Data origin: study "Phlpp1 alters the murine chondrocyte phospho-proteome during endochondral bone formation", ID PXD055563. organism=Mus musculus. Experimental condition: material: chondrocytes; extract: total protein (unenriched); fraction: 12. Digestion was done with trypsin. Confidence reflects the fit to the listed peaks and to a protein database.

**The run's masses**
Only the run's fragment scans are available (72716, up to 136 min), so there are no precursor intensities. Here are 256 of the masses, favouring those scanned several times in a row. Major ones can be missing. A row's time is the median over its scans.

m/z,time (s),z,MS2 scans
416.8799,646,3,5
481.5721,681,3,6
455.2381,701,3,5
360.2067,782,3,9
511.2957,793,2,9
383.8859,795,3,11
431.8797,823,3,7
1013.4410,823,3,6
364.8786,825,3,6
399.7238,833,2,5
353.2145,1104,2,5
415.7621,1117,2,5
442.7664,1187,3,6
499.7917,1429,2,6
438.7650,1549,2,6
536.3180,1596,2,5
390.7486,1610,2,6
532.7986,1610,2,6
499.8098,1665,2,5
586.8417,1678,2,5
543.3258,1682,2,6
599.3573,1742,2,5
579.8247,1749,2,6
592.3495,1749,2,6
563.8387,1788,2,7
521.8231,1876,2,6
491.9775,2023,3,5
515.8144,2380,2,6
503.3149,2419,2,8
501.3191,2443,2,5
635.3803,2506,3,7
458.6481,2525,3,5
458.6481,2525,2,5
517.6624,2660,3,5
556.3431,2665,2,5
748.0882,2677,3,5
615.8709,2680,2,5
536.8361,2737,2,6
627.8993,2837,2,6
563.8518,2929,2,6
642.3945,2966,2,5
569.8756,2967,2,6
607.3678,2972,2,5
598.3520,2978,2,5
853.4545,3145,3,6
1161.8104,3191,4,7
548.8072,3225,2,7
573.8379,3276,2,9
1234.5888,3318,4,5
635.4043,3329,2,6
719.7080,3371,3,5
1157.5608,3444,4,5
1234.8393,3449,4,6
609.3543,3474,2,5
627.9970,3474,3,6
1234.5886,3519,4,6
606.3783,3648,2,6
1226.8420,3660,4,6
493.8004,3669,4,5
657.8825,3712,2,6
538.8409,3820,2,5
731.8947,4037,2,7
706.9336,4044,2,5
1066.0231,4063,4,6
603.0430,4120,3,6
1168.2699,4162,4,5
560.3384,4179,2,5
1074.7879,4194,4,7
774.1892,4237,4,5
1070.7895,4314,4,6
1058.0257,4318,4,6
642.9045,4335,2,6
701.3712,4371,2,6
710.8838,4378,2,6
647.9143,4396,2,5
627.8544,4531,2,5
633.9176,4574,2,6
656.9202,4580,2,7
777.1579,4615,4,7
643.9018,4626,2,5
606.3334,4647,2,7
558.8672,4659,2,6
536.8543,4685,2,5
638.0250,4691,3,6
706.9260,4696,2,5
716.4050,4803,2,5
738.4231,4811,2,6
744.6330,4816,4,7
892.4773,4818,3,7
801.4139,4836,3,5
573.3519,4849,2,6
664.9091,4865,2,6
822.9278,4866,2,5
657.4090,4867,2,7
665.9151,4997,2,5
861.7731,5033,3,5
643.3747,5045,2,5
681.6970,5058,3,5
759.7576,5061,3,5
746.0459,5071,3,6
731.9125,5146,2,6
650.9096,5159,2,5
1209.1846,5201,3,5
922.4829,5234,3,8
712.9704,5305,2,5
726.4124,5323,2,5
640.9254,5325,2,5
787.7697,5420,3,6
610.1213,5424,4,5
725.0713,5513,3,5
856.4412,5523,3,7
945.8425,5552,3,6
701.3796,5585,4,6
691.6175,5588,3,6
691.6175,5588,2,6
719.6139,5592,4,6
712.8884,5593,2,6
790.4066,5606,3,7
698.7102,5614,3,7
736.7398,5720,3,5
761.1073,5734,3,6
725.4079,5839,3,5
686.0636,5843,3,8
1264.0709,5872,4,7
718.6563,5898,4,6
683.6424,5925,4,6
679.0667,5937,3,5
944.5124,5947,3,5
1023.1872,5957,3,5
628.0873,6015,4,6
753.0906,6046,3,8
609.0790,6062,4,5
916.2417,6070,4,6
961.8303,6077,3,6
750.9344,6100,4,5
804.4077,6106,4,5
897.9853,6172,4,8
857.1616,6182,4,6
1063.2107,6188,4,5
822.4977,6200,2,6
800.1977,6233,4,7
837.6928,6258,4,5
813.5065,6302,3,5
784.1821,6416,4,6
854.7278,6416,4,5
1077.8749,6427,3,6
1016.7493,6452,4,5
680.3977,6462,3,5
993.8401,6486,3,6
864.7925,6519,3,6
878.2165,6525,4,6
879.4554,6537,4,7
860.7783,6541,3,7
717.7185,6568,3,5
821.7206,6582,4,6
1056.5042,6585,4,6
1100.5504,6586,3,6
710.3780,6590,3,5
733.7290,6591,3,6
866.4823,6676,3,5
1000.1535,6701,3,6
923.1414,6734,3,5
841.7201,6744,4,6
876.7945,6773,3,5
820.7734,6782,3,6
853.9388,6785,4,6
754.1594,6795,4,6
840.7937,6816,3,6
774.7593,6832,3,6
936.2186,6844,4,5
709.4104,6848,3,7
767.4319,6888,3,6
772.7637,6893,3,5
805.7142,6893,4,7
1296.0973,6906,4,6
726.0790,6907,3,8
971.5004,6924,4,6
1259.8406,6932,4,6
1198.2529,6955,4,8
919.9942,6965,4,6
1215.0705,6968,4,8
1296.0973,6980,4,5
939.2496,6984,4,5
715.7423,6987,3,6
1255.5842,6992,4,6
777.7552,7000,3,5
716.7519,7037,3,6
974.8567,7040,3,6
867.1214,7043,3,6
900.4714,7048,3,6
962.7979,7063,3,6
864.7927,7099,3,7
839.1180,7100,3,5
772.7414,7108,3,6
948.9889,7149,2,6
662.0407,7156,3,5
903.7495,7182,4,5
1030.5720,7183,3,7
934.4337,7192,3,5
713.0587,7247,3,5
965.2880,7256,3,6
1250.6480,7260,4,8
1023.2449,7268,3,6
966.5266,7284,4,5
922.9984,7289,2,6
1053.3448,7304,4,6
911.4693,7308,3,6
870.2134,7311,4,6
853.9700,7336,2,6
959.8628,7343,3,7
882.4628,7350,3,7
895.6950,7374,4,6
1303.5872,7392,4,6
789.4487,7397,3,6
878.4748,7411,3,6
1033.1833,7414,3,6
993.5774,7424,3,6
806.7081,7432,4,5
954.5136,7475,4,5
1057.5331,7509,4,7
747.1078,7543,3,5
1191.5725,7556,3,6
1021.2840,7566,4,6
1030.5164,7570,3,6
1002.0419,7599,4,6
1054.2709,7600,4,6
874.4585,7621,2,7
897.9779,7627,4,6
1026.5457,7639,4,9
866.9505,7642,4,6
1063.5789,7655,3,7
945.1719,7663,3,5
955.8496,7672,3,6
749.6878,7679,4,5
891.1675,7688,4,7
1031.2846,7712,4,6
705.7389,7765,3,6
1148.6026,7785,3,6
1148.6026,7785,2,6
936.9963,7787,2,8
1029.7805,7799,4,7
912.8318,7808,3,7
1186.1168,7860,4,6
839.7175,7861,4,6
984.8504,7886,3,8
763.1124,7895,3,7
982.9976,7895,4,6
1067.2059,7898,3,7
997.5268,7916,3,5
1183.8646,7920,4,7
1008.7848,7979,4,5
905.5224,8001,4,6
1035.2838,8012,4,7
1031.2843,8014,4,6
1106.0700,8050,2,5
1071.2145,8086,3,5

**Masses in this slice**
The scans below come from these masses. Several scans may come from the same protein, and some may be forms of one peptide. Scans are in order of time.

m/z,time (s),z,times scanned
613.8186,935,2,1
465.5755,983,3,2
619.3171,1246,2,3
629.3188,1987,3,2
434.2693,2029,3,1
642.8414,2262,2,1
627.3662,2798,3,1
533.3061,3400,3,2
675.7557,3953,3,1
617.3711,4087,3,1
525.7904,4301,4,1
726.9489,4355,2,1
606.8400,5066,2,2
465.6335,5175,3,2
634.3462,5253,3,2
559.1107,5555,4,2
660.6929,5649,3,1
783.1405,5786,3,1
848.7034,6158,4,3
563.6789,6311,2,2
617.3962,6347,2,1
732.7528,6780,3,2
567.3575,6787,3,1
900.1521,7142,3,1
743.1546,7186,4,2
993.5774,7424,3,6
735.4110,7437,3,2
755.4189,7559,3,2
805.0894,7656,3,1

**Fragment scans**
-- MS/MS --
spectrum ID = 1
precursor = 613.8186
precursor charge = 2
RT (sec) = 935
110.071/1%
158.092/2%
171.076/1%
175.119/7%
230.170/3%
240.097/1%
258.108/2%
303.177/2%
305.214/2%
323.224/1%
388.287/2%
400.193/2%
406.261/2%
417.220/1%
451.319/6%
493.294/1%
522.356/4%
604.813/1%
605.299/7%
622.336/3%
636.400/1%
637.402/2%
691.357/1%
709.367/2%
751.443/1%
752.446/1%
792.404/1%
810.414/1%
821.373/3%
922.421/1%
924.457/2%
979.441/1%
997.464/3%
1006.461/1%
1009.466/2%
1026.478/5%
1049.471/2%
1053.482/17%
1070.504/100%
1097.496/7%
Annotation:
| m/z | ion |
|---|---|
| 175.12 | y1 |
| 303.18 | y2 |
| 417.22 | y3 |
| 605.30 | y5 |
| 821.37 | y7 |
| 406.26 | b1 |
| 493.29 | b2 |
| 622.34 | b3 |
| 709.37 | b4 |
| 810.41 | b5 |
| 924.46 | b6 |
| 158.09 | y1-NH3 |
| 400.19 | y3-NH3 |
| 691.36 | b4-H2O |
| 792.40 | b5-H2O |
| 604.81 | parent-H2O++ |
| 305.21 | whole tag |
Sequences that fit:
1. [TMTpro]-TSESTNQR: 99%
Protein: Transmembrane emp24 domain-containing protein 9 (Tmed9, Q99KF1) (or a close relative)

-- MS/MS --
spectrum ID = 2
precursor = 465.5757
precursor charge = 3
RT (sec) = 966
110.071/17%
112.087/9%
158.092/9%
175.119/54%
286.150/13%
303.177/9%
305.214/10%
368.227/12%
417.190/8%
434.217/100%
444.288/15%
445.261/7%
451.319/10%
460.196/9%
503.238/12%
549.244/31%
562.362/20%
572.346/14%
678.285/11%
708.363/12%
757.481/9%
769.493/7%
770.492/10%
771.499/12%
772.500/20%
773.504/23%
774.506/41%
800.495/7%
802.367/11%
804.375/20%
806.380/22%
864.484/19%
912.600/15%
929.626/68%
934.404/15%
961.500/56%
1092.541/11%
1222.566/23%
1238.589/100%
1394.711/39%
Annotation:
| m/z | ion |
|---|---|
| 175.12 | y1 |
| 303.18 | y2 |
| 434.22 | y3 |
| 549.24 | y4 |
| 678.29 | y5 |
| 934.40 | y7 |
| 961.50 | b5 |
| 1092.54 | b6 |
| 158.09 | y1-NH3 |
| 286.15 | y2-NH3 |
| 417.19 | y3-NH3 |
| 572.35 | b2-NH3 |
| 1394.71 | parent |
| 112.09 | imm. R-NH3 |
| 305.21 | whole tag |
Sequences that fit:
1. [TMTpro]-RQQEN[Deamidated]MQR: 99%
Protein: Eukaryotic translation initiation factor 3 subunit H (Eif3h, Q91WK2)

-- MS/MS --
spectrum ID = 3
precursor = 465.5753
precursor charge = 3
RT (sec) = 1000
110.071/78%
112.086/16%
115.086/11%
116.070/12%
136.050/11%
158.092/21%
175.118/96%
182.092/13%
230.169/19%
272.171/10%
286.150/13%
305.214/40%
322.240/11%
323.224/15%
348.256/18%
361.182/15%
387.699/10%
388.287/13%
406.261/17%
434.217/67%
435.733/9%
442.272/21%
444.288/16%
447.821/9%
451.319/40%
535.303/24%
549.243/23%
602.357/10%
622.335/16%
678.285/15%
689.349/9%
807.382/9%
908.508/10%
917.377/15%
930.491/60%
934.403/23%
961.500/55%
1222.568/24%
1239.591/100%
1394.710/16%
Same precursor as scan 2. The peaks in common include scan 2's b5, y1, y3, y4, y5 and y7.
Annotation:
| m/z | ion |
|---|---|
| 175.12 | y1 |
| 434.22 | y3 |
| 549.24 | y4 |
| 678.29 | y5 |
| 934.40 | y7 |
| 961.50 | b5 |
| 158.09 | y1-NH3 |
| 286.15 | y2-NH3 |
| 917.38 | y7-NH3 |
| 1394.71 | parent |
| 112.09 | imm. R-NH3 |
| 305.21 | whole tag |
Sequences that fit:
1. [TMTpro]-RQQEN[Deamidated]MQR: 99%
Protein: Eukaryotic translation initiation factor 3 subunit H (Eif3h, Q91WK2)

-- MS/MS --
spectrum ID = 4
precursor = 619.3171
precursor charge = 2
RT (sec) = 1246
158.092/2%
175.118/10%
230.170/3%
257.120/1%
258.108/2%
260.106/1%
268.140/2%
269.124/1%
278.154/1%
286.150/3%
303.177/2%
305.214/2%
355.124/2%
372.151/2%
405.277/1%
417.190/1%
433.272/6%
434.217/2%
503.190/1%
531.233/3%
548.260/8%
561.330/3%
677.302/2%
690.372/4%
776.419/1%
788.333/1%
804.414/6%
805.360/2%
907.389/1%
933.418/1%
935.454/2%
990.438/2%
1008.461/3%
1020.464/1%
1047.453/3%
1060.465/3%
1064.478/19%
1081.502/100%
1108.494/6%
Relative to scan 3, this peptide measures about 157.08 Da lighter. Shared peaks include scan 3's y1 and y3. Moved by the same mass: scan 3's b5 to 804.41 (b4 here).
Annotation:
| m/z | ion |
|---|---|
| 175.12 | y1 |
| 303.18 | y2 |
| 434.22 | y3 |
| 548.26 | y4 |
| 677.30 | y5 |
| 805.36 | y6 |
| 433.27 | b1 |
| 561.33 | b2 |
| 690.37 | b3 |
| 804.41 | b4 |
| 935.45 | b5 |
| 158.09 | y1-NH3 |
| 286.15 | y2-NH3 |
| 417.19 | y3-NH3 |
| 531.23 | y4-NH3 |
| 788.33 | y6-NH3 |
| 405.28 | a1 |
| 776.42 | a4 |
| 372.15 | internal-QEN |
| 503.19 | internal-QENM |
| 305.21 | whole tag |
Sequences that fit:
1. [TMTpro]-QQENMQR: 99%
Protein: Eukaryotic translation initiation factor 3 subunit H (Eif3h, Q91WK2)

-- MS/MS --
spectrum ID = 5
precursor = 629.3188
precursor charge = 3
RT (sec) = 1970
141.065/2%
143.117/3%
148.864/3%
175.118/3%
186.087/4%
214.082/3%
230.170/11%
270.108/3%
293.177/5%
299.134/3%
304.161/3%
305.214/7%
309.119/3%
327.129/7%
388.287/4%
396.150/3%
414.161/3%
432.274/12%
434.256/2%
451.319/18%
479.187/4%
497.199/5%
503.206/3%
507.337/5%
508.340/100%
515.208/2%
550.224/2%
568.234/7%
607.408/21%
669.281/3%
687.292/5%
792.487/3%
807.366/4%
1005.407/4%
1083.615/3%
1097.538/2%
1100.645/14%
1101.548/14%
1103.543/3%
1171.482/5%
Annotation:
| m/z | ion |
|---|---|
| 451.32 | y1 |
| 508.34 | y2 |
| 607.41 | y3 |
| 792.49 | y6 |
| 270.11 | b3-H2O |
| 327.13 | b4-H2O |
| 414.16 | b5-H2O |
| 515.21 | b6-H2O |
| 687.29 | b8-H2O |
| 1005.41 | b12-H2O |
| 186.09 | internal-AGG |
| 305.21 | whole tag |
Sequences that fit:
1. EGTGSTATSSGSAGGAVGK[TMTpro]: 90%
Protein: Eukaryotic translation initiation factor 3 subunit H (Eif3h, Q91WK2)

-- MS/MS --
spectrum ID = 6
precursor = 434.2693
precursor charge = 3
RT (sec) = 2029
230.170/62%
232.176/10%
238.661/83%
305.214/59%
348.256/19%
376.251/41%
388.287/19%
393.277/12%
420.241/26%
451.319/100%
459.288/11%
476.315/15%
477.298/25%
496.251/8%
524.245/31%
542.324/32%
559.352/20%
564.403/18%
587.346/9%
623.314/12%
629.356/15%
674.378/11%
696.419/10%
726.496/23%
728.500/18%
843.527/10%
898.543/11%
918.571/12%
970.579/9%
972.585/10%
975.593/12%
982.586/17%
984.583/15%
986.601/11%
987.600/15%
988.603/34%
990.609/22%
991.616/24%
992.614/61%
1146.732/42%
Annotation: no ion series assigned
Sequences that fit: no peptide assigned

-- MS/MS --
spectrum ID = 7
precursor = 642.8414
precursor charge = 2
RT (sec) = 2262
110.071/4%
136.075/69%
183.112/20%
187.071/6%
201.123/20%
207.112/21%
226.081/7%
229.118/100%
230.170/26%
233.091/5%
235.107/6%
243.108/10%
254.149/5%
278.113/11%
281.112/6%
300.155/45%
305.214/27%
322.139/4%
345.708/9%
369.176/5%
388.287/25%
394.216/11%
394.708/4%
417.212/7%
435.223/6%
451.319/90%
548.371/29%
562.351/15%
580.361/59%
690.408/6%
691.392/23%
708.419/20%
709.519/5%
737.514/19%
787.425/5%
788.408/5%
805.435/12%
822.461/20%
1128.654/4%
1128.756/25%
Annotation:
| m/z | ion |
|---|---|
| 451.32 | y1 |
| 580.36 | y2 |
| 708.42 | y3 |
| 822.46 | y4 |
| 229.12 | b2 |
| 300.16 | b3 |
| 562.35 | y2-H2O |
| 690.41 | y3-H2O |
| 691.39 | y3-NH3 |
| 805.44 | y4-NH3 |
| 201.12 | a2 |
| 187.07 | internal-DA |
| 207.11 | internal-AY-CO |
| 235.11 | internal-AY |
| 243.11 | internal-NQ |
| 278.11 | internal-YN |
| 136.08 | imm. Y |
| 305.21 | whole tag |
Sequences that fit:
1. LDAYNQEK[TMTpro]: 99%
Protein: Farnesyl pyrophosphate synthase (Fdps, Q920E5)

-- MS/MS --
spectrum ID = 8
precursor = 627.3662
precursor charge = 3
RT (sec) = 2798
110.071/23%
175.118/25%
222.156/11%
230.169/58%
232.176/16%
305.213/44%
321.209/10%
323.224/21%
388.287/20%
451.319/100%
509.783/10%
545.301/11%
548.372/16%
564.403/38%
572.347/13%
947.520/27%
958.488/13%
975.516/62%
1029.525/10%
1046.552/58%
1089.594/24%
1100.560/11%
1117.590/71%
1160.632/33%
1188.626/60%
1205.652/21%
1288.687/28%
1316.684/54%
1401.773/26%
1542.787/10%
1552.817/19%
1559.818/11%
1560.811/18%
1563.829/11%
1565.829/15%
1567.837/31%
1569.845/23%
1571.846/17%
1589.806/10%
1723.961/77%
Annotation:
| m/z | ion |
|---|---|
| 451.32 | y1 |
| 564.40 | y2 |
| 975.52 | b5 |
| 1046.55 | b6 |
| 1117.59 | b7 |
| 1188.63 | b8 |
| 1316.68 | b9 |
| 1401.77 | y10-H2O |
| 572.35 | b2-NH3 |
| 958.49 | b5-NH3 |
| 1029.53 | b6-NH3 |
| 1100.56 | b7-NH3 |
| 947.52 | a5 |
| 1089.59 | a7 |
| 1160.63 | a8 |
| 1288.69 | a9 |
| 305.21 | whole tag |
Sequences that fit:
1. [TMTpro]-RQQEEAAAQLK[TMTpro]: 99%
Protein: Regulator of nonsense transcripts 2 (Upf2, A2AT37)

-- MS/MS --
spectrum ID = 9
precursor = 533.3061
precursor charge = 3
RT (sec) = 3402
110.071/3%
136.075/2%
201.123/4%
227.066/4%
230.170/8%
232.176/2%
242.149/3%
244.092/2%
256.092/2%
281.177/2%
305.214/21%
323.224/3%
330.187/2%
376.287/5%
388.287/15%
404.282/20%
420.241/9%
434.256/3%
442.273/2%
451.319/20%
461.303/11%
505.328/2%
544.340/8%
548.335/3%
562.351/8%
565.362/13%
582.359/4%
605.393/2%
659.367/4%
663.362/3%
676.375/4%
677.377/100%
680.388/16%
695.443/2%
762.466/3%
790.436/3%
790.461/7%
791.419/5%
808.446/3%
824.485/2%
Annotation:
| m/z | ion |
|---|---|
| 451.32 | y1 |
| 565.36 | y2 |
| 680.39 | y3 |
| 808.45 | y4 |
| 404.28 | b1 |
| 461.30 | b2 |
| 562.35 | b3 |
| 677.38 | b4 |
| 790.46 | b5 |
| 548.34 | y2-NH3 |
| 663.36 | y3-NH3 |
| 790.44 | y4-H2O |
| 791.42 | y4-NH3 |
| 544.34 | b3-H2O |
| 659.37 | b4-H2O |
| 376.29 | a1 |
| 762.47 | a5 |
| 242.15 | internal-IQ |
| 244.09 | internal-QD |
| 305.21 | whole tag |
Sequences that fit:
1. [TMTpro]-VGTDIQDNK[TMTpro]: 99%
Protein: Farnesyl pyrophosphate synthase (Fdps, Q920E5)

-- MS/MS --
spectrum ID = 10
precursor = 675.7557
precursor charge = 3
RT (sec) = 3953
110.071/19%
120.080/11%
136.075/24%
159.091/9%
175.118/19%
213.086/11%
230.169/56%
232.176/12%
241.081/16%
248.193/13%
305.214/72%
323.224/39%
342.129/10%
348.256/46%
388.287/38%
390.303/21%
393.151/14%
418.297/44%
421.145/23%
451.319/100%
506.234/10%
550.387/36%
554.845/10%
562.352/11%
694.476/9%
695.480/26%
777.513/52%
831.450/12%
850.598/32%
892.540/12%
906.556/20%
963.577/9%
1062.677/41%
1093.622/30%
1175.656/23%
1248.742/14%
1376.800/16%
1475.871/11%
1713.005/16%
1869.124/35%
Annotation:
| m/z | ion |
|---|---|
| 451.32 | y1 |
| 550.39 | y2 |
| 777.51 | y5 |
| 892.54 | y6 |
| 963.58 | y7 |
| 1175.66 | y9 |
| 418.30 | b1 |
| 850.60 | b2 |
| 1062.68 | b4 |
| 1248.74 | b6 |
| 1376.80 | b8 |
| 1475.87 | b9 |
| 390.30 | a1 |
| 213.09 | internal-PD |
| 305.21 | whole tag |
Sequences that fit:
1. [TMTpro]-IK[TMTpro]PDAN[Deamidated]GAVVK[TMTpro]: 99%
Protein: RNA helicase (Ddx19b, Q8BZY3)

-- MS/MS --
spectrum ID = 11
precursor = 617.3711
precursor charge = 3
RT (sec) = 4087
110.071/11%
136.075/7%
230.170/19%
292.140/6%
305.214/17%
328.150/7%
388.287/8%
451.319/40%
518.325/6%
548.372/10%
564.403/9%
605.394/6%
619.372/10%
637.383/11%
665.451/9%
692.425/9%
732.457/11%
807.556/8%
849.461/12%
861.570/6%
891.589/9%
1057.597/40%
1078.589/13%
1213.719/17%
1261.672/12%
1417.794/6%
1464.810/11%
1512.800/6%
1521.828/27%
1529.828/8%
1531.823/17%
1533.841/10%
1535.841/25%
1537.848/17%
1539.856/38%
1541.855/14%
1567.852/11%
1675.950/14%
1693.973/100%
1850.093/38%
Annotation:
| m/z | ion |
|---|---|
| 451.32 | y1 |
| 637.38 | y3 |
| 849.46 | y5 |
| 518.33 | b2 |
| 619.37 | b3 |
| 732.46 | b4 |
| 1213.72 | b8 |
| 1850.09 | parent |
| 305.21 | whole tag |
Sequences that fit:
1. [TMTpro]-VNTLIRPDGEK[TMTpro]: 99%
Protein: Large ribosomal subunit protein uL23 (Rpl23a, P62751)

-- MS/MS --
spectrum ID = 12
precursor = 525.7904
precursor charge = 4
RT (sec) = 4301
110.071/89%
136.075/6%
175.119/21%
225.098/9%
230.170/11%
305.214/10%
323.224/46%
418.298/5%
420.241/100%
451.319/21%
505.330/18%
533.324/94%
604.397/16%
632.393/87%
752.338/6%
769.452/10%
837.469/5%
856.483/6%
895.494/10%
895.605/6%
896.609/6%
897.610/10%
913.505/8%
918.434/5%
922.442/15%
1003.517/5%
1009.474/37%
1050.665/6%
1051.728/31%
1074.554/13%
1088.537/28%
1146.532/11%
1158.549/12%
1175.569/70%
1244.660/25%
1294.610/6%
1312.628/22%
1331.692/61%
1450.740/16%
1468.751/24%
Annotation: no ion series assigned
Sequences that fit: not identified

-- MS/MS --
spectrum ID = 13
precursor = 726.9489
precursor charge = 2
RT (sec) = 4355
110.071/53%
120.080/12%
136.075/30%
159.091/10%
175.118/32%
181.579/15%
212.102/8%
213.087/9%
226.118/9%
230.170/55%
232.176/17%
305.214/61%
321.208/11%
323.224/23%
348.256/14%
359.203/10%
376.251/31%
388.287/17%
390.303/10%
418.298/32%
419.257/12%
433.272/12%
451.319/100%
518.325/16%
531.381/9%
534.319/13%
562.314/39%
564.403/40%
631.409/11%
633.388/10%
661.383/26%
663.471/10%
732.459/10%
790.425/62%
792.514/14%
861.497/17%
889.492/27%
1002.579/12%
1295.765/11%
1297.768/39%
Annotation:
| m/z | ion |
|---|---|
| 451.32 | y1 |
| 564.40 | y2 |
| 663.47 | y3 |
| 792.51 | y4 |
| 376.25 | b1 |
| 433.27 | b2 |
| 562.31 | b3 |
| 661.38 | b4 |
| 790.43 | b5 |
| 889.49 | b6 |
| 1002.58 | b7 |
| 348.26 | a1 |
| 534.32 | a3 |
| 633.39 | a4 |
| 861.50 | a6 |
| 305.21 | whole tag |
Sequences that fit:
1. [TMTpro]-AGEVEVLK[TMTpro]: 99%
Protein: tRNA endonuclease ANKZF1 (Ankzf1, Q80UU1)

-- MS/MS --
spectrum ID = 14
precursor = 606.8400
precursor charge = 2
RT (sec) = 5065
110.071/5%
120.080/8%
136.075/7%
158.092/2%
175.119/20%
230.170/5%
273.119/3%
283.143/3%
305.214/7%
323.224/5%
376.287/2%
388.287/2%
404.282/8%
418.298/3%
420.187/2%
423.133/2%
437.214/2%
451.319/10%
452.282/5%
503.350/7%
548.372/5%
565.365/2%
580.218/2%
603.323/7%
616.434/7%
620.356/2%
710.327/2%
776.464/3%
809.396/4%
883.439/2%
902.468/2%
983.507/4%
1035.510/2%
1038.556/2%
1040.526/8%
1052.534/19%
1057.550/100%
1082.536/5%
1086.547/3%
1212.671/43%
Annotation:
| m/z | ion |
|---|---|
| 175.12 | y1 |
| 437.21 | y3 |
| 710.33 | y5 |
| 809.40 | y6 |
| 404.28 | b1 |
| 503.35 | b2 |
| 616.43 | b3 |
| 776.46 | b4 |
| 1038.56 | b6 |
| 158.09 | y1-NH3 |
| 273.12 | y2-NH3 |
| 420.19 | y3-NH3 |
| 580.22 | y4-NH3 |
| 376.29 | a1 |
| 1212.67 | parent |
| 423.13 | internal-C[Carbamidomethyl]FD |
| 120.08 | imm. F |
| 305.21 | whole tag |
Sequences that fit:
1. [TMTpro]-VVLC[Carbamidomethyl]FDR: 99%
Protein: Lysine-specific histone demethylase 1A (Kdm1a, Q6ZQ88)

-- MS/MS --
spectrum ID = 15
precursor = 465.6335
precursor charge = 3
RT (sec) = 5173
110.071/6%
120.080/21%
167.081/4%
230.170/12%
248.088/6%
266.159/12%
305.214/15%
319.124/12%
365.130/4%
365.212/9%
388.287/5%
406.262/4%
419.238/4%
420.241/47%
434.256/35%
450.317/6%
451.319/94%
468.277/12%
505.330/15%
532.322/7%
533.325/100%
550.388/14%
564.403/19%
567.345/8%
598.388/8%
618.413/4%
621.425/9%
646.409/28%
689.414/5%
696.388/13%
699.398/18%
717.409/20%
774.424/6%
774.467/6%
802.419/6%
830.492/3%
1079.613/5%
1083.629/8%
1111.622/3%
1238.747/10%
Annotation:
| m/z | ion |
|---|---|
| 451.32 | y1 |
| 550.39 | y2 |
| 621.43 | y3 |
| 420.24 | b1 |
| 533.33 | b2 |
| 646.41 | b3 |
| 774.47 | b4 |
| 505.33 | a2 |
| 618.41 | a3 |
| 305.21 | whole tag |
Sequences that fit:
1. [TMTpro]-DILQAVK[TMTpro]: 99%
Protein: Protein Niban 2 (Niban2, Q8R1F1)

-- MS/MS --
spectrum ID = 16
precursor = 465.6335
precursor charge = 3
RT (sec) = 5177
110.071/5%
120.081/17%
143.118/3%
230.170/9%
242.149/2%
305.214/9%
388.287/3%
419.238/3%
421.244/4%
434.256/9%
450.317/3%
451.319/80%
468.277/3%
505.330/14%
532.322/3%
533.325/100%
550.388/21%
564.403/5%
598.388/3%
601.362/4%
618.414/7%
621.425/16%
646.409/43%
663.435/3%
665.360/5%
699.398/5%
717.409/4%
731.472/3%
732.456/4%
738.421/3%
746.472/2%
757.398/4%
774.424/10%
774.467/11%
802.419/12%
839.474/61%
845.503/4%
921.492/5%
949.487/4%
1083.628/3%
Same precursor as scan 15 and at about the same time. Recurring here: that scan's b2, b3, b4, y1, y2 and y3.
Annotation:
| m/z | ion |
|---|---|
| 451.32 | y1 |
| 550.39 | y2 |
| 621.43 | y3 |
| 533.33 | b2 |
| 646.41 | b3 |
| 774.47 | b4 |
| 845.50 | b5 |
| 731.47 | y4-H2O |
| 732.46 | y4-NH3 |
| 505.33 | a2 |
| 618.41 | a3 |
| 746.47 | a4 |
| 242.15 | internal-LQ |
| 305.21 | whole tag |
Sequences that fit:
1. [TMTpro]-DILQAVK[TMTpro]: 98%
Protein: Protein Niban 2 (Niban2, Q8R1F1)

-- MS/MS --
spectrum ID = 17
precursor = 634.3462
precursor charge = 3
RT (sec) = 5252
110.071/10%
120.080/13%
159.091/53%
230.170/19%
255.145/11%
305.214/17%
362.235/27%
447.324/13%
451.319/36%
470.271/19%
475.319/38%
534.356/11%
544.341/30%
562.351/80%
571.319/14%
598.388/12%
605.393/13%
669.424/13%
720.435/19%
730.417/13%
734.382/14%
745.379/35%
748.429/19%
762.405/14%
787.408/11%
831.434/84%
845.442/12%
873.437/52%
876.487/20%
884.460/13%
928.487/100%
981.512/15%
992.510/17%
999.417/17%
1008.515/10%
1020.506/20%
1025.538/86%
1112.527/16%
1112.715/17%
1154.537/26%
Annotation:
| m/z | ion |
|---|---|
| 470.27 | y4 |
| 571.32 | y5 |
| 734.38 | y6 |
| 831.43 | y7 |
| 928.49 | y8 |
| 1025.54 | y9 |
| 362.24 | b1 |
| 475.32 | b2 |
| 562.35 | b3 |
| 748.43 | b4 |
| 876.49 | b5 |
| 255.15 | y2-NH3 |
| 1008.52 | y9-NH3 |
| 544.34 | b3-H2O |
| 730.42 | b4-H2O |
| 447.32 | a2 |
| 534.36 | a3 |
| 720.44 | a4 |
| 159.09 | imm. W |
| 305.21 | whole tag |
Sequences that fit:
1. [TMTpro]-GLSWQPPPYTPTPR: 99%
Protein: E3 ubiquitin-protein ligase HUWE1 (Huwe1, Q7TMY8)

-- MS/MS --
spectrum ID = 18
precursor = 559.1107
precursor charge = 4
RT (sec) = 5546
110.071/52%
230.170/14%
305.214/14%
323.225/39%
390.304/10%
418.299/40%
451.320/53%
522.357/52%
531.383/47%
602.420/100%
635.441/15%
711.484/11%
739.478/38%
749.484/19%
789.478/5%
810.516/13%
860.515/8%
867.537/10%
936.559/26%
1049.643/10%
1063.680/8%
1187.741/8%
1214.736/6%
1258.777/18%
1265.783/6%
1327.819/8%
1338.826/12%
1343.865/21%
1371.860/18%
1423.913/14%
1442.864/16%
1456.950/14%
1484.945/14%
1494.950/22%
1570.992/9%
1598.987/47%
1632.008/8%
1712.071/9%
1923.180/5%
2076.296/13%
Annotation: no ion series assigned
Sequences that fit: no confident match

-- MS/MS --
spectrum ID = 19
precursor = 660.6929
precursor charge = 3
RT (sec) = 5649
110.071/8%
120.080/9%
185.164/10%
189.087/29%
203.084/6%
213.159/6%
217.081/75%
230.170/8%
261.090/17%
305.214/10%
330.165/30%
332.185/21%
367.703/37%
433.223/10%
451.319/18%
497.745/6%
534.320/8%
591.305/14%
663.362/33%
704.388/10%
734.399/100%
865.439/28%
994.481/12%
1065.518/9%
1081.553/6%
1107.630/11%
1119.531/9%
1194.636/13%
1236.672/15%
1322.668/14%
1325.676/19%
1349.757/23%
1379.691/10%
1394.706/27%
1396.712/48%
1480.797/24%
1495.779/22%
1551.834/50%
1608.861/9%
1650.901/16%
Annotation:
| m/z | ion |
|---|---|
| 451.32 | y1 |
| 1107.63 | y6 |
| 1236.67 | y7 |
| 1349.76 | y8 |
| 1480.80 | y9 |
| 1551.83 | y10 |
| 1650.90 | y11 |
| 217.08 | b2 |
| 330.17 | b3 |
| 189.09 | a2 |
| 305.21 | whole tag |
Sequences that fit:
1. SELVAMLEEEELRK[TMTpro]: 99%
Protein: ADP-ribosylation factor-like protein 1 (Arl1, P61211)

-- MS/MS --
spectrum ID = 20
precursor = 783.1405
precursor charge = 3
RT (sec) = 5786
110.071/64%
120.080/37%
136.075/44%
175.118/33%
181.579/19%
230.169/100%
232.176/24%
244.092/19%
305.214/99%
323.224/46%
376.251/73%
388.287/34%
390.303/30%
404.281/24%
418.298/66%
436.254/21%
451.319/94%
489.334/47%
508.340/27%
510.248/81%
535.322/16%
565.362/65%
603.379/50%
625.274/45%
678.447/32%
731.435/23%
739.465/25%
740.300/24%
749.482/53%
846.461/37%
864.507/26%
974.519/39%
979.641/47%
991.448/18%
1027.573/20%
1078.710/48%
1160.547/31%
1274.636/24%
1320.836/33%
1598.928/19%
Annotation:
| m/z | ion |
|---|---|
| 451.32 | y1 |
| 508.34 | y2 |
| 565.36 | y3 |
| 678.45 | y4 |
| 749.48 | y5 |
| 864.51 | y6 |
| 1027.57 | y7 |
| 418.30 | b1 |
| 979.64 | b3 |
| 1078.71 | b4 |
| 1320.84 | b6 |
| 1598.93 | b8 |
| 390.30 | a1 |
| 136.08 | imm. Y |
| 305.21 | whole tag |
Sequences that fit:
1. [TMTpro]-LK[TMTpro]EVLEYN[Deamidated]ALGGK[TMTpro]: 99%
Protein: Farnesyl pyrophosphate synthase (Fdps, Q920E5)

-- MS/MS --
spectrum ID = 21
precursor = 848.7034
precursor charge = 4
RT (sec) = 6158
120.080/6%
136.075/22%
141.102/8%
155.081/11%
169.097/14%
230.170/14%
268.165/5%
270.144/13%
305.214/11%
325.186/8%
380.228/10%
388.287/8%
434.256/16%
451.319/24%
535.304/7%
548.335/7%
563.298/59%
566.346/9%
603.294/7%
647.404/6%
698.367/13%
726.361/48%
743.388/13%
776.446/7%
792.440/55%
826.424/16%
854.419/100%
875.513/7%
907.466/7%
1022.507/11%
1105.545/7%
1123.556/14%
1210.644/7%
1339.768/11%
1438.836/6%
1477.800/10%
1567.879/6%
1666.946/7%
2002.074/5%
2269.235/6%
Annotation:
| m/z | ion |
|---|---|
| 451.32 | y1 |
| 566.35 | y2 |
| 792.44 | y4 |
| 907.47 | y5 |
| 1339.77 | y6 |
| 1438.84 | y7 |
| 1567.88 | y8 |
| 1666.95 | y9 |
| 2002.07 | y12 |
| 2269.24 | y15 |
| 434.26 | b1 |
| 563.30 | b2 |
| 726.36 | b3 |
| 854.42 | b4 |
| 1022.51 | b6 |
| 1123.56 | b7 |
| 548.34 | y2-H2O |
| 1105.55 | b7-H2O |
| 535.30 | a2 |
| 698.37 | a3 |
| 826.42 | a4 |
| 141.10 | internal-PA-CO |
| 155.08 | internal-PG |
| 169.10 | internal-PA |
| 268.17 | internal-PGL |
| 270.14 | internal-PAT |
| 325.19 | internal-PGLG |
| 603.29 | internal-PGLGMF |
| 647.40 | internal-VK[TMTpro]D |
| 776.45 | internal-EVK[TMTpro]D |
| 120.08 | imm. F |
| 136.08 | imm. Y |
| 305.21 | whole tag |
Sequences that fit:
1. [TMTpro]-EEYQPATPGLGMFVEVK[TMTpro]DPEDK[TMTpro]: 99%
Protein: Transmembrane emp24 domain-containing protein 9 (Tmed9, Q99KF1)

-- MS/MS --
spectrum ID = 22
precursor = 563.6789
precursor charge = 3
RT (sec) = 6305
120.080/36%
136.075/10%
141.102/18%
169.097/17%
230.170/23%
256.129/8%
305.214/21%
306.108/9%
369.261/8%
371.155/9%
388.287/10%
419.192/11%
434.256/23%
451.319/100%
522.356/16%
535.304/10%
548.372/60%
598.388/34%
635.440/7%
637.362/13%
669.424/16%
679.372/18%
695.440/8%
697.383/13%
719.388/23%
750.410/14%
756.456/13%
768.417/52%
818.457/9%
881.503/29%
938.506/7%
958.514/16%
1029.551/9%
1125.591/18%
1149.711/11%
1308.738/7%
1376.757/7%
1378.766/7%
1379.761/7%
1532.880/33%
Annotation:
| m/z | ion |
|---|---|
| 451.32 | y1 |
| 548.37 | y2 |
| 695.44 | y3 |
| 697.38 | b4 |
| 768.42 | b5 |
| 881.50 | b6 |
| 679.37 | b4-H2O |
| 750.41 | b5-H2O |
| 120.08 | imm. F |
| 305.21 | whole tag |
Sequences that fit:
1. [TMTpro]-FGSTAIIFPK[TMTpro]: 99%
Protein: Refilin-A (Rflna, Q7TS73)

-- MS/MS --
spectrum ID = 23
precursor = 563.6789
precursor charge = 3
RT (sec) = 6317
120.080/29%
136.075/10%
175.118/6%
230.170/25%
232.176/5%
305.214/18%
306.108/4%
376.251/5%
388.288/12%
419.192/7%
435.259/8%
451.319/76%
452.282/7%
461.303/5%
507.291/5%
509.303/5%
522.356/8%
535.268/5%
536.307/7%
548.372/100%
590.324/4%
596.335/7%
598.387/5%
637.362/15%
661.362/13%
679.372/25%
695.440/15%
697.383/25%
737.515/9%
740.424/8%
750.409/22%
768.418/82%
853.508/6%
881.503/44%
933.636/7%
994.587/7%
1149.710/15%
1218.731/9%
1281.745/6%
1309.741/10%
The same precursor as scan 22 and at about the same time. Recurring here: that scan's b4, b5, b6, y1, y2 and y3.
Annotation:
| m/z | ion |
|---|---|
| 451.32 | y1 |
| 548.37 | y2 |
| 695.44 | y3 |
| 461.30 | y5++ |
| 452.28 | b1 |
| 509.30 | b2 |
| 596.34 | b3 |
| 697.38 | b4 |
| 768.42 | b5 |
| 881.50 | b6 |
| 994.59 | b7 |
| 679.37 | b4-H2O |
| 750.41 | b5-H2O |
| 740.42 | a5 |
| 853.51 | a6 |
| 120.08 | imm. F |
| 305.21 | whole tag |
Sequences that fit:
1. [TMTpro]-FGSTAIIFPK[TMTpro]: 99%
Protein: Refilin-A (Rflna, Q7TS73)

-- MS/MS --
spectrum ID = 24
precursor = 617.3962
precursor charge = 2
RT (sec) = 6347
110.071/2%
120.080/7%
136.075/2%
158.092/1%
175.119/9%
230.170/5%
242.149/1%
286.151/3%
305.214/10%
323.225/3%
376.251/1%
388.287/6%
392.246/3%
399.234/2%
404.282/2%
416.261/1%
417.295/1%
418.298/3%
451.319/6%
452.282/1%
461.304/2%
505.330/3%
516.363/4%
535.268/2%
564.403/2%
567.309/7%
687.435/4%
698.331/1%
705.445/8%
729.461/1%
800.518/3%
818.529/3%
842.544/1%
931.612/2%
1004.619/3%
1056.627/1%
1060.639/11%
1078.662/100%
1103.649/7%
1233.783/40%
Annotation:
| m/z | ion |
|---|---|
| 175.12 | y1 |
| 416.26 | y3 |
| 729.46 | y6 |
| 842.54 | y7 |
| 392.25 | b1 |
| 505.33 | b2 |
| 705.45 | b4 |
| 818.53 | b5 |
| 931.61 | b6 |
| 158.09 | y1-NH3 |
| 286.15 | y2-NH3 |
| 399.23 | y3-NH3 |
| 687.44 | b4-H2O |
| 800.52 | b5-H2O |
| 1233.78 | parent |
| 305.21 | whole tag |
Sequences that fit:
1. [TMTpro]-SLLSILQR: 95%
Protein: E3 ubiquitin-protein ligase HUWE1 (Huwe1, Q7TMY8) (or a close relative)

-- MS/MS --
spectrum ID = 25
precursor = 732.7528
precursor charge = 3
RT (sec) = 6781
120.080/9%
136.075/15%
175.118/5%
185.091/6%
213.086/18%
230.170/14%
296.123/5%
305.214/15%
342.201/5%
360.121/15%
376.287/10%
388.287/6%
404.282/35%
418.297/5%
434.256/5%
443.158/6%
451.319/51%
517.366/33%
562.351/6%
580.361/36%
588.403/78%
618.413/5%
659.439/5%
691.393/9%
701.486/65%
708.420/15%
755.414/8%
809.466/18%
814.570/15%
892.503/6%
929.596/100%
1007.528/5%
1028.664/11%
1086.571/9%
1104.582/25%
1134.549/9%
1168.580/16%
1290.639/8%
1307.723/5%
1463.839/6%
Annotation:
| m/z | ion |
|---|---|
| 451.32 | y1 |
| 580.36 | y2 |
| 708.42 | y3 |
| 809.47 | y4 |
| 1168.58 | y7 |
| 404.28 | b1 |
| 517.37 | b2 |
| 588.40 | b3 |
| 701.49 | b4 |
| 814.57 | b5 |
| 929.60 | b6 |
| 1028.66 | b7 |
| 562.35 | y2-H2O |
| 691.39 | y3-NH3 |
| 892.50 | y5-CH4SO |
| 1007.53 | y6-CH4SO |
| 1104.58 | y7-CH4SO |
| 376.29 | a1 |
| 185.09 | internal-PD-CO |
| 213.09 | internal-PD |
| 342.20 | internal-LLD |
| 360.12 | internal-PDM[Oxidation] |
| 305.21 | whole tag |
Sequences that fit:
1. [TMTpro]-VLALLDVPDM[Oxidation]TQEK[TMTpro]: 99%
Protein: Golgi-resident adenosine 3',5'-bisphosphate 3'-phosphatase (Bpnt2, Q80V26)

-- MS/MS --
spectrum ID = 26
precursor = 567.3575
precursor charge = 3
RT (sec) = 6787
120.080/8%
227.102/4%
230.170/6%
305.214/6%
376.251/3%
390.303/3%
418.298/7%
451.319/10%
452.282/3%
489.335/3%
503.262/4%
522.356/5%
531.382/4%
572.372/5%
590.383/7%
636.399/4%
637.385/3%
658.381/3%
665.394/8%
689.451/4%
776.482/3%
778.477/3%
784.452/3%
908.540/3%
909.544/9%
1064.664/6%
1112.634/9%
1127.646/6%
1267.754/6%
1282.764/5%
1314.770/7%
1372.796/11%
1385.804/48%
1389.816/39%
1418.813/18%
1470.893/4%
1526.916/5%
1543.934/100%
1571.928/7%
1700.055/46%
Annotation:
| m/z | ion |
|---|---|
| 451.32 | y1 |
| 636.40 | y4 |
| 1282.76 | y10 |
| 418.30 | b1 |
| 531.38 | b2 |
| 1064.66 | b7 |
| 390.30 | a1 |
| 1700.06 | parent |
| 305.21 | whole tag |
Sequences that fit:
1. [TMTpro]-ILILGLDGAGK[TMTpro] with a sodium ion in place of a proton (+21.982 Da); the site is not settled: 35%
2. none of these: 65%
Protein: ADP-ribosylation factor-like protein 1 (Arl1, P61211), if the peptide is right

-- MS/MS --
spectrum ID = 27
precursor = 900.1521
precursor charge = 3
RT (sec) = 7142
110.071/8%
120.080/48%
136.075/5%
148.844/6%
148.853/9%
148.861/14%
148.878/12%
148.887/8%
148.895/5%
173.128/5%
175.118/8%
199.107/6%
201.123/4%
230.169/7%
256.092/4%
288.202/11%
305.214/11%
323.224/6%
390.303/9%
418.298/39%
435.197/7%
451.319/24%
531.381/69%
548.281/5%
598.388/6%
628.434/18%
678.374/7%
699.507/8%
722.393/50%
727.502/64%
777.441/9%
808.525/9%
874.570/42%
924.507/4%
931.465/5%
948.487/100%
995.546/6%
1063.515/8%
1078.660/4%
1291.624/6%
Annotation:
| m/z | ion |
|---|---|
| 175.12 | y1 |
| 288.20 | y2 |
| 722.39 | y6 |
| 948.49 | y8 |
| 1063.52 | y9 |
| 1291.62 | y11 |
| 418.30 | b1 |
| 531.38 | b2 |
| 628.43 | b3 |
| 727.50 | b4 |
| 874.57 | b5 |
| 1078.66 | b7 |
| 931.47 | y8-NH3 |
| 390.30 | a1 |
| 699.51 | a4 |
| 173.13 | internal-SI-CO |
| 201.12 | internal-SI |
| 435.20 | internal-EPAH |
| 548.28 | internal-PVFFG |
| 110.07 | imm. H |
| 120.08 | imm. F |
| 305.21 | whole tag |
Sequences that fit:
1. [TMTpro]-LLPVFFGESIEVDPEPAHEIR: 99%
Protein: Refilin-A (Rflna, Q7TS73)

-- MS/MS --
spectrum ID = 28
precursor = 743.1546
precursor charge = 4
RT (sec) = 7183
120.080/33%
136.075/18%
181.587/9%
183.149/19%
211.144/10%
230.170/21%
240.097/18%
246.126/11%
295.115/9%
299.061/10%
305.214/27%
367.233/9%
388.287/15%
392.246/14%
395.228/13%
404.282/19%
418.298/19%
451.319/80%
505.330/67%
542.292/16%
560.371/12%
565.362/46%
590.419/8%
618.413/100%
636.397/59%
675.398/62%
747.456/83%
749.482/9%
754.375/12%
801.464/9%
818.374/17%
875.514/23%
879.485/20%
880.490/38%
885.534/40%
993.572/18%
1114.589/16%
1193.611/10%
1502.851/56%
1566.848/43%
Annotation:
| m/z | ion |
|---|---|
| 451.32 | y1 |
| 565.36 | y2 |
| 636.40 | y3 |
| 749.48 | y4 |
| 1566.85 | y11 |
| 392.25 | b1 |
| 505.33 | b2 |
| 618.41 | b3 |
| 747.46 | b4 |
| 875.51 | b5 |
| 1193.61 | b8 |
| 1502.85 | y11-CH4SO |
| 880.49 | y13-NH3++ |
| 590.42 | a3 |
| 183.15 | internal-PL-CO |
| 211.14 | internal-PL |
| 395.23 | internal-LPPS |
| 542.29 | internal-PPSIF |
| 120.08 | imm. F |
| 305.21 | whole tag |
Sequences that fit:
1. [TMTpro]-SLIEQC[Carbamidomethyl]SAPLPPSIFM[Oxidation]ELANK[TMTpro]: 99%
Protein: Farnesyl pyrophosphate synthase (Fdps, Q920E5)

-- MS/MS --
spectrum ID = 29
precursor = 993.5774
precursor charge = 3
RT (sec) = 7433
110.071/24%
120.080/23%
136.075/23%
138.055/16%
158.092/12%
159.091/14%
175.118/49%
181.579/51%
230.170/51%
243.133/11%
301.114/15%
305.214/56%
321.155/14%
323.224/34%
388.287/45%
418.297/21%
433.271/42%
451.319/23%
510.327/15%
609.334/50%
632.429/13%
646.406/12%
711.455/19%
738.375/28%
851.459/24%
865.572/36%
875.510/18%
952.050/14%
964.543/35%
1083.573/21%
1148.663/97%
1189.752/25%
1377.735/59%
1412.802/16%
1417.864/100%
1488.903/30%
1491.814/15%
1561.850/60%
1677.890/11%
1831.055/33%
Annotation:
| m/z | ion |
|---|---|
| 175.12 | y1 |
| 609.33 | y5 |
| 738.38 | y6 |
| 851.46 | y7 |
| 964.54 | y8 |
| 1148.66 | y10 |
| 1377.74 | y12 |
| 1561.85 | y14 |
| 433.27 | b1 |
| 865.57 | b2 |
| 510.33 | b4++ |
| 1189.75 | b6 |
| 1417.86 | b8 |
| 1488.90 | b9 |
| 1831.06 | b12 |
| 158.09 | y1-NH3 |
| 321.16 | y2-NH3 |
| 243.13 | internal-LE |
| 301.11 | internal-NDA |
| 136.08 | imm. Y |
| 305.21 | whole tag |
Sequences that fit:
1. [TMTpro]-QK[TMTpro]PGIGLDAINDALLLEASIYR: 99%
Protein: Farnesyl pyrophosphate synthase (Fdps, Q920E5)

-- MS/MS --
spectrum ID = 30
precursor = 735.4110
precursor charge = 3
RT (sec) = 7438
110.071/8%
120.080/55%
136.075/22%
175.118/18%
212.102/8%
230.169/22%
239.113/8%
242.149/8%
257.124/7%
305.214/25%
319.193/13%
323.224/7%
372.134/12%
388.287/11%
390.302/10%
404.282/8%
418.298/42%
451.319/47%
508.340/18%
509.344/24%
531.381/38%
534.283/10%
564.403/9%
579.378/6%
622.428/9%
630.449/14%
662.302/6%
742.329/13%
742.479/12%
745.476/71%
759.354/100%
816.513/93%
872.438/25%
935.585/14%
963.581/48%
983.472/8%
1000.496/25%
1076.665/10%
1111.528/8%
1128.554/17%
Annotation:
| m/z | ion |
|---|---|
| 175.12 | y1 |
| 662.30 | y5 |
| 759.35 | y6 |
| 872.44 | y7 |
| 1000.50 | y8 |
| 1128.55 | y9 |
| 418.30 | b1 |
| 531.38 | b2 |
| 630.45 | b3 |
| 745.48 | b4 |
| 816.51 | b5 |
| 963.58 | b6 |
| 1076.67 | b7 |
| 742.33 | y6-NH3 |
| 983.47 | y8-NH3 |
| 1111.53 | y9-NH3 |
| 390.30 | a1 |
| 935.59 | a6 |
| 212.10 | internal-PN |
| 242.15 | internal-LQ |
| 257.12 | internal-QQ |
| 372.13 | internal-PNC[Carbamidomethyl] |
| 120.08 | imm. F |
| 305.21 | whole tag |
Sequences that fit:
1. [TMTpro]-LIVDAFLQQLPNC[Carbamidomethyl]VNR: 99%
Protein: Regulator of nonsense transcripts 2 (Upf2, A2AT37)

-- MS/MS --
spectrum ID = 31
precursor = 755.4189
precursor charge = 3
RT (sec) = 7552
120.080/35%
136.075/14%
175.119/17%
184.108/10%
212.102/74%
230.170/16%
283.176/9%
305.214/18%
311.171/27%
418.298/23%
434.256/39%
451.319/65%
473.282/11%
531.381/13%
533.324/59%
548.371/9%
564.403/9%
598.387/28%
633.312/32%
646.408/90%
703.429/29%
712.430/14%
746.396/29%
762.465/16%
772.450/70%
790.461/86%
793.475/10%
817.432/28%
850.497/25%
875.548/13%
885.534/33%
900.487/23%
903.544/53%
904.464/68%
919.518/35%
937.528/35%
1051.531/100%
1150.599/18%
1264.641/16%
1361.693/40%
Annotation:
| m/z | ion |
|---|---|
| 175.12 | y1 |
| 473.28 | y4 |
| 633.31 | y5 |
| 746.40 | y6 |
| 817.43 | y7 |
| 904.46 | y8 |
| 1051.53 | y9 |
| 1150.60 | y10 |
| 1264.64 | y11 |
| 1361.69 | y12 |
| 434.26 | b1 |
| 533.32 | b2 |
| 646.41 | b3 |
| 703.43 | b4 |
| 790.46 | b5 |
| 903.54 | b6 |
| 772.45 | b5-H2O |
| 885.53 | b6-H2O |
| 762.47 | a5 |
| 875.55 | a6 |
| 184.11 | internal-PN-CO |
| 212.10 | internal-PN |
| 311.17 | internal-PNV |
| 120.08 | imm. F |
| 305.21 | whole tag |
Sequences that fit:
1. [TMTpro]-EVLGSLPNVFSALC[Carbamidomethyl]LNAR: 99%
Protein: E3 ubiquitin-protein ligase HUWE1 (Huwe1, Q7TMY8)
Probable second peptide in the scan: [TMTpro]-LLDFGSLSNLQVTQPTVGMNFK[TMTpro], 4+, precursor 755.17. Ions: y1 451.32, b2 531.38, y2 598.39, y3 712.43, b4 793.48, b5 850.50, y5 900.49, b6 937.53

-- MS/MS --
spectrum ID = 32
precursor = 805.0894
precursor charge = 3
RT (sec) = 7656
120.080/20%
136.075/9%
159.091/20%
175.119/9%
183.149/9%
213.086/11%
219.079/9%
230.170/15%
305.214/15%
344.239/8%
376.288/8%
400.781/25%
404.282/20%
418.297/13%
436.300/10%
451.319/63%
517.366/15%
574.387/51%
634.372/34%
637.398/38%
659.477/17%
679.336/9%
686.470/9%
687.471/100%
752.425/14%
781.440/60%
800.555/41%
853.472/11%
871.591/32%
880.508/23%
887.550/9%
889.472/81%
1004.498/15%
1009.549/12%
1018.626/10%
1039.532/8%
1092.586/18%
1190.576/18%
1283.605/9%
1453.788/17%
Annotation:
| m/z | ion |
|---|---|
| 175.12 | y1 |
| 679.34 | y6 |
| 889.47 | y8 |
| 1004.50 | y9 |
| 1190.58 | y10 |
| 418.30 | b1 |
| 634.37 | b3 |
| 781.44 | b4 |
| 880.51 | b5 |
| 1009.55 | b6 |
| 1092.59 | b7-H2O |
| 120.08 | imm. F |
| 159.09 | imm. W |
| 305.21 | whole tag |
Sequences that fit:
1. [TMTpro]-LTDFVETIWDPLSTSQTR: 99%
Protein: Intron Large complex component GCFC2 (Gcfc2, Q8BKT3)
Probable second peptide in the scan: [TMTpro]-VLGILAM[Oxidation]IDEGETDWK[TMTpro], 3+, precursor 805.44. Ions: y1 451.32, b2 517.37, b3 574.39, y2 637.40, b4 687.47, y3 752.43, b5 800.56, y4 853.47, b6 871.59, b7 1018.63, y6 1039.53, y8 1283.61

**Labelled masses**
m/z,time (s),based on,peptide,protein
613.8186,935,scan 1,[TMTpro]-TSESTNQR,Tmed9 (or a close relative)
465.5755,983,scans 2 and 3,[TMTpro]-RQQEN[Deamidated]MQR,Eif3h
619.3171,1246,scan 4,[TMTpro]-QQENMQR,Eif3h
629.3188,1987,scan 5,EGTGSTATSSGSAGGAVGK[TMTpro],Eif3h
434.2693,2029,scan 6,unassigned,-
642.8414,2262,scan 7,LDAYNQEK[TMTpro],Fdps
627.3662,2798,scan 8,[TMTpro]-RQQEEAAAQLK[TMTpro],Upf2
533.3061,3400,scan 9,[TMTpro]-VGTDIQDNK[TMTpro],Fdps
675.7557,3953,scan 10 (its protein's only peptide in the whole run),[TMTpro]-IK[TMTpro]PDAN[Deamidated]GAVVK[TMTpro],Ddx19b (rests on one peptide)
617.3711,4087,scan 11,[TMTpro]-VNTLIRPDGEK[TMTpro],Rpl23a
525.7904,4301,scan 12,unassigned,-
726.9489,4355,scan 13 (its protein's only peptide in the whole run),[TMTpro]-AGEVEVLK[TMTpro],Ankzf1 (rests on one peptide)
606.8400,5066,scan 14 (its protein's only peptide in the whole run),[TMTpro]-VVLC[Carbamidomethyl]FDR,Kdm1a (rests on one peptide)
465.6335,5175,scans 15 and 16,[TMTpro]-DILQAVK[TMTpro],Niban2
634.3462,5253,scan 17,[TMTpro]-GLSWQPPPYTPTPR,Huwe1
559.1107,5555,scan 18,unassigned,-
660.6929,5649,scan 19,SELVAMLEEEELRK[TMTpro],Arl1
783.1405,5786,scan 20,[TMTpro]-LK[TMTpro]EVLEYN[Deamidated]ALGGK[TMTpro],Fdps
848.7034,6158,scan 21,[TMTpro]-EEYQPATPGLGMFVEVK[TMTpro]DPEDK[TMTpro],Tmed9
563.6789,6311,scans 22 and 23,[TMTpro]-FGSTAIIFPK[TMTpro],Rflna
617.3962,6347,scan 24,[TMTpro]-SLLSILQR,Huwe1 (or a close relative)
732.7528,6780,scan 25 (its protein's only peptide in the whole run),[TMTpro]-VLALLDVPDM[Oxidation]TQEK[TMTpro],Bpnt2 (rests on one peptide)
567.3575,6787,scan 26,[TMTpro]-ILILGLDGAGK[TMTpro] + a sodium ion in place of a proton (+21.982 Da) (site open) (only a guess),"Arl1, if the peptide is right"
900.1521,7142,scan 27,[TMTpro]-LLPVFFGESIEVDPEPAHEIR,Rflna
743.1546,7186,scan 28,[TMTpro]-SLIEQC[Carbamidomethyl]SAPLPPSIFM[Oxidation]ELANK[TMTpro],Fdps
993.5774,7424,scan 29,[TMTpro]-QK[TMTpro]PGIGLDAINDALLLEASIYR,Fdps
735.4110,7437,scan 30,[TMTpro]-LIVDAFLQQLPNC[Carbamidomethyl]VNR,Upf2
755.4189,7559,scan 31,[TMTpro]-EVLGSLPNVFSALC[Carbamidomethyl]LNAR,Huwe1
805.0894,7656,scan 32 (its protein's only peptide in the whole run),[TMTpro]-LTDFVETIWDPLSTSQTR,Gcfc2 (rests on one peptide)

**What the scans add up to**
- Scans 1 and 21: 2 peptides of Transmembrane emp24 domain-containing protein 9 (Tmed9, Q99KF1). These scans cover residues 74-95 and 195-202 of its 235 residues. 1 of the peptides could also come from a close relative.
- Scans 2, 3, 4 and 5: 3 peptides of Eukaryotic translation initiation factor 3 subunit H (Eif3h, Q91WK2). These scans cover residues 6-24 and 281-288 of its 352 residues.
- Scans 7, 9, 20, 28 and 29: 5 peptides of Farnesyl pyrophosphate synthase (Fdps, Q920E5). These scans cover residues 7-14, 45-57, 120-141, 258-266 and 327-347 of its 353 residues.
- Scans 8 and 30: 2 peptides of Regulator of nonsense transcripts 2 (Upf2, A2AT37). These scans cover residues 111-121 and 564-579 of its 1269 residues.
- Scans 17, 24 and 31: 3 peptides of E3 ubiquitin-protein ligase HUWE1 (Huwe1, Q7TMY8). These scans cover residues 599-616, 1112-1125 and 3225-3232 of its 4377 residues. 1 of the peptides could also come from a close relative.
- Scans 22, 23 and 27: 2 peptides of Refilin-A (Rflna, Q7TS73). These scans cover residues 74-94 and 152-161 of its 204 residues.